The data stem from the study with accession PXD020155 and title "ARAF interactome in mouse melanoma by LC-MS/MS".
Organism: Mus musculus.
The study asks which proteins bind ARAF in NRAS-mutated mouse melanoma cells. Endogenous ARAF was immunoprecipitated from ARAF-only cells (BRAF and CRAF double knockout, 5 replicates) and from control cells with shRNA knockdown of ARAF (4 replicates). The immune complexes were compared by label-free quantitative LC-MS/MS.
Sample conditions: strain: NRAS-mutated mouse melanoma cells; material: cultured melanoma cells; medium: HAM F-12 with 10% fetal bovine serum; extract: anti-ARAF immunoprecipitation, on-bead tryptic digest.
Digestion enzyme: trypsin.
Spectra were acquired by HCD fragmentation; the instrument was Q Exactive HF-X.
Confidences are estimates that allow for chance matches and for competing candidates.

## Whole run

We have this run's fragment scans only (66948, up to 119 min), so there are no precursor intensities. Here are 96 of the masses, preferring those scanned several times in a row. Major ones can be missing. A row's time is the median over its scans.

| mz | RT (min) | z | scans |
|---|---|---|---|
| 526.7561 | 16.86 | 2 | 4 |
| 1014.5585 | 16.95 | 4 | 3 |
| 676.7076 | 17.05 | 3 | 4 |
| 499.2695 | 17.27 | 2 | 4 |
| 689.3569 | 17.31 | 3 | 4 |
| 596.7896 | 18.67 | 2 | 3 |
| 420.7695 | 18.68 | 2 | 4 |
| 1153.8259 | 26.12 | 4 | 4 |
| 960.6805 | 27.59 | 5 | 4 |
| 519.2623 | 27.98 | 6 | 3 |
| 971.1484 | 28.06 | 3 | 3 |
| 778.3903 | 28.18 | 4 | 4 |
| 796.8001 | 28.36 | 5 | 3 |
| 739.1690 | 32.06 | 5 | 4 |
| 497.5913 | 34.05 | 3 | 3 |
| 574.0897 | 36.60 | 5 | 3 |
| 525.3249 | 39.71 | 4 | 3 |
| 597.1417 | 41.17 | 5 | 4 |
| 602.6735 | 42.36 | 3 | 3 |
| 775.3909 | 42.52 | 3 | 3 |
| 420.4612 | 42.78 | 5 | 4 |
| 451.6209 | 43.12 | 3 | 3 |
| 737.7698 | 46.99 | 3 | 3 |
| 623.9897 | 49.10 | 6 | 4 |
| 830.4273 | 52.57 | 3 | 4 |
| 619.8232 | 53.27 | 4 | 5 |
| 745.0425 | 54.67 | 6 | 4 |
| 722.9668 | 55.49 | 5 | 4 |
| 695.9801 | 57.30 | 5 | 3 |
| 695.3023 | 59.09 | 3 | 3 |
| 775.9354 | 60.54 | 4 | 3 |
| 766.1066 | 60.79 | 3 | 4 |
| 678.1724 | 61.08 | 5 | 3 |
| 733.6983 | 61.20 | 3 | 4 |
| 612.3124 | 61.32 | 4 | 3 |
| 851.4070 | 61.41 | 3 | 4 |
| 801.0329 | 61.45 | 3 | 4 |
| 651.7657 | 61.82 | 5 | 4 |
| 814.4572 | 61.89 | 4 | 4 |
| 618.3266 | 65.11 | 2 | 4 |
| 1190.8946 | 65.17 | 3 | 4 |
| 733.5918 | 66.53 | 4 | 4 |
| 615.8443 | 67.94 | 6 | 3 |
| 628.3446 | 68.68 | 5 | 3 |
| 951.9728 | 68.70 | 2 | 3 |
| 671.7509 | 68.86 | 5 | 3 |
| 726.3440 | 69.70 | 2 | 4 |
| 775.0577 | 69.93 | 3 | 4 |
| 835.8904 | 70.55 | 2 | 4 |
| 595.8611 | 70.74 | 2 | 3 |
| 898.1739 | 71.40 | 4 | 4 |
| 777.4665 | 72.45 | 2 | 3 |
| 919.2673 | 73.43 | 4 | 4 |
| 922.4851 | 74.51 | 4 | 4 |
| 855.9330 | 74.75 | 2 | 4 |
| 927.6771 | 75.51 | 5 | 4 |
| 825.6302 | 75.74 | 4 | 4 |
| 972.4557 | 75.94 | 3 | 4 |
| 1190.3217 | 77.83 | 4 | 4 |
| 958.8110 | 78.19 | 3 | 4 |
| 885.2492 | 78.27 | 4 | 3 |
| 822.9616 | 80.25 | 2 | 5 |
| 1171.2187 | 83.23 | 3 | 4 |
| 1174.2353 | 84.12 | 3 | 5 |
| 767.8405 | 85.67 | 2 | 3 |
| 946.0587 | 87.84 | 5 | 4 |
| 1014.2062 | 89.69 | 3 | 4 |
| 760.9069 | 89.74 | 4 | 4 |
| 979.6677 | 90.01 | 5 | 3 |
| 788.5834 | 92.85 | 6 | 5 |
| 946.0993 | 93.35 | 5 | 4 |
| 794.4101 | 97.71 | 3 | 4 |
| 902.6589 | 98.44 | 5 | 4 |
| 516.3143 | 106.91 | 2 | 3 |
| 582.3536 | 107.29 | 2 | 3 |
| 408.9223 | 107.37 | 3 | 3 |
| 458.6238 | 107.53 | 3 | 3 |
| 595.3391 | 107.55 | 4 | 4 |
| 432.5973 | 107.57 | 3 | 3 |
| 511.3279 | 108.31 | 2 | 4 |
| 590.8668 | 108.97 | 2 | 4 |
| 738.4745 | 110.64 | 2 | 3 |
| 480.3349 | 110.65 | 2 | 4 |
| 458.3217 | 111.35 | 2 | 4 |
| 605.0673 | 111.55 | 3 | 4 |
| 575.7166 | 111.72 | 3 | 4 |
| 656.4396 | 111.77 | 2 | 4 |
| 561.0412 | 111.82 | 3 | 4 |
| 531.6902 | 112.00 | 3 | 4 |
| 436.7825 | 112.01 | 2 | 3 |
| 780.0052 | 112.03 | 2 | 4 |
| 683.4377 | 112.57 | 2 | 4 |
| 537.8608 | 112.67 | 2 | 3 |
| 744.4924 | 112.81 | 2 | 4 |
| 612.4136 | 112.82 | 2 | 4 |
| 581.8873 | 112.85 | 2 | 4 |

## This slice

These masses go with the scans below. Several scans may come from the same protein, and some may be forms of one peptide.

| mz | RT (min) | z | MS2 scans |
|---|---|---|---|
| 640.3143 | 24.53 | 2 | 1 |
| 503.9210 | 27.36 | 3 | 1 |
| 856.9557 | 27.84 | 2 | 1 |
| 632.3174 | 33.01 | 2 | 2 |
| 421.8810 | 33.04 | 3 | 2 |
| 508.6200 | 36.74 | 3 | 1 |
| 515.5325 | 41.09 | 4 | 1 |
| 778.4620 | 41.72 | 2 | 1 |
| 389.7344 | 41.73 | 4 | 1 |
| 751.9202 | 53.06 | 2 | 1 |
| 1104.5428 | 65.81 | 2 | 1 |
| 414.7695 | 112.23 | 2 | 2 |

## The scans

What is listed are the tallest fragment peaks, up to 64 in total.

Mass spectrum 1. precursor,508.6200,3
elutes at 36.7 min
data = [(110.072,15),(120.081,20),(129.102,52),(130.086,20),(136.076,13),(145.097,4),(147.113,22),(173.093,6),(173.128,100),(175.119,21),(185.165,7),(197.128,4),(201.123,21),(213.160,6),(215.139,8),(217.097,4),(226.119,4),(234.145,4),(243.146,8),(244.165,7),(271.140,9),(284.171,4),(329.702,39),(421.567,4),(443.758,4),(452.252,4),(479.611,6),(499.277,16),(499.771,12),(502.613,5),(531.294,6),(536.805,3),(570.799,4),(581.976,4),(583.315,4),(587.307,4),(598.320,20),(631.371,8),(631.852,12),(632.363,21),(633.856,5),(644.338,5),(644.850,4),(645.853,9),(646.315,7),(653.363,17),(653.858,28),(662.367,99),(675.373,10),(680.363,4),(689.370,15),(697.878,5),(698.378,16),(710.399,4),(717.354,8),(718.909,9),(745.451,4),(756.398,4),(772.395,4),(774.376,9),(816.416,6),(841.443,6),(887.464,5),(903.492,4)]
Proposed peptide: SLGFRQGAVRFASK (almost certain, 99%)
Fragment annotation:
120.081 imm. F
129.102 y1-H2O
130.086 y1-NH3
147.113 y1
173.128 a2
201.123 b2
234.145 y2
452.252 y4
479.611 y13^3
502.613 precursor-H2O^3
536.805 b10^2
633.856 y11^2
645.853 b12^2
653.363 y12-H2O^2
653.858 y12-NH3^2
662.367 y12^2
680.363 b13-H2O^2
689.370 b6
710.399 y13-NH3^2
718.909 y13^2

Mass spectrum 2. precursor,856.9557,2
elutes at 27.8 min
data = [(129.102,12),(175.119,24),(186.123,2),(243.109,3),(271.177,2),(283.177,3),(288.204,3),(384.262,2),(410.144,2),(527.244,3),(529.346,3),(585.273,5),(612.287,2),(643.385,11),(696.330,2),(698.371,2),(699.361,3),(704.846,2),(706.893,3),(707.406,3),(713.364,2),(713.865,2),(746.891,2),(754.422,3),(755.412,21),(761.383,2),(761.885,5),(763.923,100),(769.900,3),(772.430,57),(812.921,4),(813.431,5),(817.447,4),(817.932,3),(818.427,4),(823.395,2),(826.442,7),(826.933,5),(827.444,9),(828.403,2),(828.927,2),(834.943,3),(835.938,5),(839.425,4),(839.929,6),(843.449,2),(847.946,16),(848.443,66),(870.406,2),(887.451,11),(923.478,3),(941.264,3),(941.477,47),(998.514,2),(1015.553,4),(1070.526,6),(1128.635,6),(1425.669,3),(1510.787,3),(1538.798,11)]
Proposed peptide: ADNQRLKDENGALIR (almost certain, 99%)
Fragment annotation:
175.119 y1
243.109 internal NQ
271.177 y2-NH3
288.204 y2
384.262 y3-NH3
527.244 b9-NH3^2
529.346 y5
585.273 b5
612.287 b11-H2O^2
643.385 y6
704.846 b13-NH3^2
706.893 y12^2
713.364 b13^2
713.865 b13^2 iso1
754.422 y7-H2O
755.412 y7-NH3
761.383 b14-NH3^2
763.923 y13^2
769.900 b14^2
772.430 y7
812.921 y14-NH3^2
826.442 b7
847.946 precursor-H2O^2
848.443 precursor-NH3^2
887.451 y8
923.478 b8-H2O
941.477 b8
998.514 y9-NH3
1015.553 y9
1070.526 b9
1128.635 y10
1510.787 a14
1538.798 b14

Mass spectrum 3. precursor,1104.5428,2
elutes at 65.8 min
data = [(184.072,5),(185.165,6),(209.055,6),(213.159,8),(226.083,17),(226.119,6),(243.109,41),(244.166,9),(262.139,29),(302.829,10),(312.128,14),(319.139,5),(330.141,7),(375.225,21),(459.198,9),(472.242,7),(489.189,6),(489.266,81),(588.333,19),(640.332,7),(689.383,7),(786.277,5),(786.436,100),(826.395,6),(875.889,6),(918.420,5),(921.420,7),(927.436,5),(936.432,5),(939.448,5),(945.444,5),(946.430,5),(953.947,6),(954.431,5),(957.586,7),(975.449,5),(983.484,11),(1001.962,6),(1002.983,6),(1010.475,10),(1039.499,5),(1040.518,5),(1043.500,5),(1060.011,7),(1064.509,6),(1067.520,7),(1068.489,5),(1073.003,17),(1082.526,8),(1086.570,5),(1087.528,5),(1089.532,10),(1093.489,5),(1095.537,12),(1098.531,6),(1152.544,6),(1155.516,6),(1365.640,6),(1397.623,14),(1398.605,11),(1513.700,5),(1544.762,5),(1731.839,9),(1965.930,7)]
Proposed peptide: unidentified

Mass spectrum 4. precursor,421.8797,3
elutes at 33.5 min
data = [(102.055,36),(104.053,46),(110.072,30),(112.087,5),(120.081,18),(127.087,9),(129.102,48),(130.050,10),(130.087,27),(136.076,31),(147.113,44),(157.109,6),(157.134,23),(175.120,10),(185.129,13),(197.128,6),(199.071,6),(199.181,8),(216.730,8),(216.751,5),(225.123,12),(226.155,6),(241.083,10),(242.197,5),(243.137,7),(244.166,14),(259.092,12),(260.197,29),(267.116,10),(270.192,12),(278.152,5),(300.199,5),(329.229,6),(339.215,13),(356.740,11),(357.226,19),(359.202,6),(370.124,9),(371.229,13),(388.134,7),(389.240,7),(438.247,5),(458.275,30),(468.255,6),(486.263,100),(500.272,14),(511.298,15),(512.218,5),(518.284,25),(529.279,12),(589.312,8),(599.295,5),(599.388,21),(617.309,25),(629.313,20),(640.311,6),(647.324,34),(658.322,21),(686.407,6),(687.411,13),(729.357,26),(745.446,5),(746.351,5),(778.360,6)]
Proposed peptide: RISEMEEELK (almost certain, 99%)
Fragment annotation:
102.055 imm. E
104.053 imm. M
112.087 imm. R-NH3
127.087 b2-NH3^2
129.102 y1-H2O
130.087 y1-NH3
147.113 y1
241.083 internal EE-H2O
242.197 a2
259.092 internal EE
260.197 y2
270.192 b2
329.229 a3
339.215 b3-H2O
357.226 b3
370.124 internal EEE-H2O
371.229 y3-H2O
388.134 internal EEE
389.240 y3
458.275 a4
468.255 b4-H2O
486.263 b4
500.272 y4-H2O
518.284 y4
589.312 a5
599.295 b5-H2O
617.309 b5
629.313 y5-H2O
647.324 y5
746.351 b6
778.360 y6

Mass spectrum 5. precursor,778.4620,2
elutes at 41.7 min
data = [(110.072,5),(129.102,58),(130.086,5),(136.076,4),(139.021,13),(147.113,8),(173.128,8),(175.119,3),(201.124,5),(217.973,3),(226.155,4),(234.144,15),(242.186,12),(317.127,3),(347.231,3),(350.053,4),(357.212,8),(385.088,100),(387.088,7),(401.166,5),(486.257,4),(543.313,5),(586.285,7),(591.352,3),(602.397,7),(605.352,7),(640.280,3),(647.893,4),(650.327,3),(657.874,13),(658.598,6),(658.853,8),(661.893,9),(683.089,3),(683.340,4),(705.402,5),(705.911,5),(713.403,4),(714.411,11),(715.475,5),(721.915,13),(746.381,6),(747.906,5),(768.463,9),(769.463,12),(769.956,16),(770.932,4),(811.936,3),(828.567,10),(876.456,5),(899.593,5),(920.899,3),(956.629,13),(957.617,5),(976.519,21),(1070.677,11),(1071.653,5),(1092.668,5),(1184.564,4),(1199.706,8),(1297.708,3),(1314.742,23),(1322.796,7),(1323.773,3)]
Proposed peptide: LKDENGALIRVISK (almost certain, 99%)
Fragment annotation:
129.102 y1-H2O
130.086 y1-NH3
147.113 y1
234.144 y2
242.186 b2
347.231 y3
357.212 b3
486.257 b4
591.352 y11-H2O^2
602.397 y5
605.352 b11^2
657.874 y12^2
661.893 b12^2
705.402 b13^2
713.403 y13-NH3^2
715.475 y6
721.915 y13^2
769.463 precursor-H2O^2
769.956 precursor-NH3^2
828.567 y7
899.593 y8
956.629 y9
1070.677 y10
1199.706 y11
1297.708 y12-NH3
1314.742 y12
1322.796 b12

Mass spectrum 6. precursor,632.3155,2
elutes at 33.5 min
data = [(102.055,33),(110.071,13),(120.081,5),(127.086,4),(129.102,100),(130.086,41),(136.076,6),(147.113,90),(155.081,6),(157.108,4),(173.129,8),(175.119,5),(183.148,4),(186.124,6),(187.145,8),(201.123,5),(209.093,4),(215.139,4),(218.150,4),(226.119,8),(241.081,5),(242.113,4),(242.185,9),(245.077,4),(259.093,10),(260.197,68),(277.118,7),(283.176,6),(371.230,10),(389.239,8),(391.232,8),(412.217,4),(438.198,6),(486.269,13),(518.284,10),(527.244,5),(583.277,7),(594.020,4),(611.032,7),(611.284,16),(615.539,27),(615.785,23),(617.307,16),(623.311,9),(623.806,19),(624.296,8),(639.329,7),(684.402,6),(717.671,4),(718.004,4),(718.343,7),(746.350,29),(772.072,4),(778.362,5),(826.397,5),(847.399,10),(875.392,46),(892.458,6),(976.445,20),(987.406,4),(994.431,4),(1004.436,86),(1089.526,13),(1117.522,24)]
The same neutral mass as scan 4, in a different charge state and at about the same time. Recurring here: that scan's b4, b5, b6, y1, y2, y3, y4 and y6.
Proposed peptide: RISEMEEELK (almost certain, 99%)
Fragment annotation:
102.055 imm. E
129.102 y1-H2O
130.086 y1-NH3
147.113 y1
173.129 internal IS-CO
201.123 internal IS
241.081 internal EE-H2O
242.185 y2-H2O
259.093 internal EE
260.197 y2
371.230 y3-H2O
389.239 y3
438.198 b7^2
486.269 b4
518.284 y4
617.307 b5
623.311 precursor-H2O^2
623.806 precursor-NH3^2
746.350 b6
778.362 y6
847.399 a7
875.392 b7
976.445 a8
987.406 b8-NH3
994.431 y8
1004.436 b8
1089.526 a9
1117.522 b9

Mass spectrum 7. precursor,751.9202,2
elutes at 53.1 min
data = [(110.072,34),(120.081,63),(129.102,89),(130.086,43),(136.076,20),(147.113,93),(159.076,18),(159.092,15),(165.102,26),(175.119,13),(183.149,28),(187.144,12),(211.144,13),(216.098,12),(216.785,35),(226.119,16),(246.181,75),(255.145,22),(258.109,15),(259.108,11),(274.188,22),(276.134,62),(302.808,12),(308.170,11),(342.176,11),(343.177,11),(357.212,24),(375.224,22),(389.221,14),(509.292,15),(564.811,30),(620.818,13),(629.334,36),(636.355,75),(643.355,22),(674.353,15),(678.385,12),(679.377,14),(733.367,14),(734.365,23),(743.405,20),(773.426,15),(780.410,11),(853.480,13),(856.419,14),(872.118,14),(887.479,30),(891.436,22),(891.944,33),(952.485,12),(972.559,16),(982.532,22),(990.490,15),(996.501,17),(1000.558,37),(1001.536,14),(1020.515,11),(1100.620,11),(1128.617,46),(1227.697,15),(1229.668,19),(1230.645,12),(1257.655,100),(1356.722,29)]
Proposed peptide: FQLERVNLQEVK (almost certain, 99%)
Fragment annotation:
120.081 imm. F
129.102 y1-H2O
130.086 y1-NH3
147.113 y1
246.181 y2
258.109 internal QE
259.108 b2-NH3
276.134 b2
357.212 y3-H2O
375.224 y3
389.221 b3
564.811 b9^2
620.818 b10-NH3^2
629.334 b10^2
678.385 y11^2
743.405 precursor-NH3^2
773.426 b6
887.479 b7
972.559 a8
1000.558 b8
1100.620 a9
1128.617 b9
1227.697 y10
1229.668 a10
1257.655 b10
1356.722 b11

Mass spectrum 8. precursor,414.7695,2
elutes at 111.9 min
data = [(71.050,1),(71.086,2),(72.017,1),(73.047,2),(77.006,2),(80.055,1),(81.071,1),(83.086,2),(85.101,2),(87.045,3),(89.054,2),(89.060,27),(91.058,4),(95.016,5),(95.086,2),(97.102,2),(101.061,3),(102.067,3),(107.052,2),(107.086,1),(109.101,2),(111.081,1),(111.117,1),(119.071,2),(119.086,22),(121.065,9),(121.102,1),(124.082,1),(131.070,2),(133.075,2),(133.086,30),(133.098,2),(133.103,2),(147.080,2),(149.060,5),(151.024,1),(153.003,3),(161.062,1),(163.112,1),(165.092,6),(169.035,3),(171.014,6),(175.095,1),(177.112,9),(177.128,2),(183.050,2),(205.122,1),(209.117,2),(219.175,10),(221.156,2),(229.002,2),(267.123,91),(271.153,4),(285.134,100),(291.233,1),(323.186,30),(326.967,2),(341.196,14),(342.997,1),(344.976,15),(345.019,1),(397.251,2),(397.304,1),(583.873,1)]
Proposed peptide: no peptide assigned

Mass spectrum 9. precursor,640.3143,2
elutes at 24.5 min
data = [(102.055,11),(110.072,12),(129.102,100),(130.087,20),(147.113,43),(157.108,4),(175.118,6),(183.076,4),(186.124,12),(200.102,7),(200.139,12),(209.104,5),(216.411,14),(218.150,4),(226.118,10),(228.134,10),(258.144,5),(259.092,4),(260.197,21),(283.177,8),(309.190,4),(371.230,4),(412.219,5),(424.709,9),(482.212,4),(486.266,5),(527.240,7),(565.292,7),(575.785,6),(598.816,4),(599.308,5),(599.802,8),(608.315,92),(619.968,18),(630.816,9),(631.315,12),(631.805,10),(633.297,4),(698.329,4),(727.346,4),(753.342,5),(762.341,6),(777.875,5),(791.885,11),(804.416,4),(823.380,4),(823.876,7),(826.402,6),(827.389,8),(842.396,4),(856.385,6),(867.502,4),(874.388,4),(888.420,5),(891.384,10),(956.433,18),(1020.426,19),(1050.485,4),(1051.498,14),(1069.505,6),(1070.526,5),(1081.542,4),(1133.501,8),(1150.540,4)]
Relative to scan 4, the neutral mass is about 16.00 Da heavier. Shared peaks include scan 4's b4, y1 and y2. Moved by the same mass: scan 4's b5 to 633.297, b6 to 762.341.
Proposed peptide: RISEM[Oxidation]EEELK (almost certain, 99%)
Fragment annotation:
102.055 imm. E
129.102 y1-H2O
130.087 y1-NH3
147.113 y1
260.197 y2
371.230 y3-H2O
486.266 b4
608.315 precursor-CH4SO^2
631.315 precursor-H2O^2
631.805 precursor-NH3^2
633.297 b5
762.341 b6
827.389 b7-CH4SO
891.384 b7
956.433 b8-CH4SO
1020.426 b8
1069.505 b9-CH4SO
1133.501 b9

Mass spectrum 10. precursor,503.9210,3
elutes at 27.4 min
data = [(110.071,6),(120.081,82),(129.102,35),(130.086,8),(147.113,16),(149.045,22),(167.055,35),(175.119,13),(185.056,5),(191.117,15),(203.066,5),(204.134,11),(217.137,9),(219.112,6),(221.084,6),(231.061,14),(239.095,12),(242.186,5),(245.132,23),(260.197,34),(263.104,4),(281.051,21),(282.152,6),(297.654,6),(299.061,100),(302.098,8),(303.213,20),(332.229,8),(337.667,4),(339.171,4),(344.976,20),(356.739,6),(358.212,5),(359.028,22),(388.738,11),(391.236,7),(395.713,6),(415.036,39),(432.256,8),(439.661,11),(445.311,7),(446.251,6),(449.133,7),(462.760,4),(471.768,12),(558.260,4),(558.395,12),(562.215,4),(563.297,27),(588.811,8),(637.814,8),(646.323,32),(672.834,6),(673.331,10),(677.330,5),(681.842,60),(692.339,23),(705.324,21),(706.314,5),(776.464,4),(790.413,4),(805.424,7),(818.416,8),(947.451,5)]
Proposed peptide: FADRSQLEMEKR (almost certain, 99%)
Fragment annotation:
120.081 imm. F
175.119 y1
191.117 a2
219.112 b2
282.152 y4^2
303.213 y2
337.667 y5-H2O^2
432.256 y3
563.297 y4
588.811 y9^2
637.814 y10-NH3^2
646.323 y10^2
672.834 y11-H2O^2
673.331 y11-NH3^2
681.842 y11^2
692.339 y5
705.324 b6
805.424 y6
818.416 b7
947.451 b8
Further peaks fit a co-eluting peptide: DDAM[Oxidation]LLKGK/2 at m/z 503.76, with y1 147.113, y2 204.134, b2 231.061, b3 302.098, y3 332.229, y4 445.311, b4 449.133, y5 558.395, b5 562.215, y7 776.464

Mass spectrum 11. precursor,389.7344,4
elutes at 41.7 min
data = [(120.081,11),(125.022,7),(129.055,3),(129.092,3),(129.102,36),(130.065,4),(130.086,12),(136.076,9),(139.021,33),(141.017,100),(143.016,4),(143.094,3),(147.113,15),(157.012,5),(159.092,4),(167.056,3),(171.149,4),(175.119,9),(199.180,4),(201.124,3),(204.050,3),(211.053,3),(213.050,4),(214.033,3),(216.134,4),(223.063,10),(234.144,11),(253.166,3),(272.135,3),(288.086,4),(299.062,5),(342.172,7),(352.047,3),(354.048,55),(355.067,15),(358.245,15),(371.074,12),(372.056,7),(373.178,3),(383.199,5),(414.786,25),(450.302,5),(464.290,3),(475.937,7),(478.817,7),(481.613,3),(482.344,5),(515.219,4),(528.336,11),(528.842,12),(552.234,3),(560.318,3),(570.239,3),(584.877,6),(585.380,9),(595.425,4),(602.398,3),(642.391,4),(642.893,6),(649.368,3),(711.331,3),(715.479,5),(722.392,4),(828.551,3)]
Same neutral mass as scan 5, in a different charge state and at about the same time. Recurring here: scan 5's y1, y2, y5 and y6.
Proposed peptide: LKDENGALIRVISK (almost certain, 99%)
Fragment annotation:
129.102 y1-H2O
130.086 y1-NH3
147.113 y1
216.134 y2-H2O
234.144 y2
358.245 y6^2
414.786 y7^2
450.302 y8^2
478.817 y9^2
481.613 y13^3
482.344 internal LIRV
602.398 y5
711.331 b7-NH3
715.479 y6

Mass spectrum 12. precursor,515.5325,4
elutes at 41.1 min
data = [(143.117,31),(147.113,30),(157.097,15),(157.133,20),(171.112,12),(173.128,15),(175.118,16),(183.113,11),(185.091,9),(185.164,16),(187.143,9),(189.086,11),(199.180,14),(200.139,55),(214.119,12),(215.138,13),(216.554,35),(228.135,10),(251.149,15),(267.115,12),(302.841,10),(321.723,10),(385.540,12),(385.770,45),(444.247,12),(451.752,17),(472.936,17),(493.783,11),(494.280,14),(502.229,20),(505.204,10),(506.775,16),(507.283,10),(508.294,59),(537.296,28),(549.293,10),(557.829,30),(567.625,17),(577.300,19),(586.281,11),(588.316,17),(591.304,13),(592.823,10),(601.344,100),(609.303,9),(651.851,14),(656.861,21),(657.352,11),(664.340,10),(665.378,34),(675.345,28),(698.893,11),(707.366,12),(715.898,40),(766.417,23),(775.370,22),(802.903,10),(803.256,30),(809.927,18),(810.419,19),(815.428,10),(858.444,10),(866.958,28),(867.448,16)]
Proposed peptide: GVGLNSTTQSVLSRPMQRK (almost certain, 99%)
Fragment annotation:
147.113 y1
157.097 b2
214.119 b3
451.752 y7^2
508.294 y8^2
557.829 y9^2
601.344 y10^2
656.861 y11-NH3^2
665.378 y11^2
715.898 y12^2
766.417 y13^2
866.958 y15^2

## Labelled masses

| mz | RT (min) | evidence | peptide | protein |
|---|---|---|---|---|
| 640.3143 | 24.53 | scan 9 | RISEM[Oxidation]EEELK | Ppp1r12a |
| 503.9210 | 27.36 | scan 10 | FADRSQLEMEKR | Ppp1r12a |
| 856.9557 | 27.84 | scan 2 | ADNQRLKDENGALIR | Ppp1r12a |
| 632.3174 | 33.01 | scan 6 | RISEMEEELK | Ppp1r12a |
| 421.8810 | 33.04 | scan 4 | RISEMEEELK | Ppp1r12a |
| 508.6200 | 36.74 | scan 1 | SLGFRQGAVRFASK | Wdr11 |
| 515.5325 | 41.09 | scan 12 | GVGLNSTTQSVLSRPMQRK | Rc3h1 |
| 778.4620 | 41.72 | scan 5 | LKDENGALIRVISK | Ppp1r12a (or a close relative) |
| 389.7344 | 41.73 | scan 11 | LKDENGALIRVISK | Ppp1r12a (or a close relative) |
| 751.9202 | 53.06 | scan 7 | FQLERVNLQEVK | Wdr11 |
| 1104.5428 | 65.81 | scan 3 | unassigned | - |
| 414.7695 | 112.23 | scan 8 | unassigned | - |

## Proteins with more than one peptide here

- Scans 1 and 7: 2 peptides of WD repeat-containing protein 11 (Wdr11, Q8K1X1). These scans cover residues 978-989 and 1188-1201 of its 1223 residues.
- Scans 2, 4, 5, 6, 9, 10 and 11: 4 peptides of Protein phosphatase 1 regulatory subunit 12A (Ppp1r12a, Q9DBR7). These scans cover residues 973-984, 992-1001 and 1008-1026 of its 1029 residues. 1 of the peptides could also come from a close relative.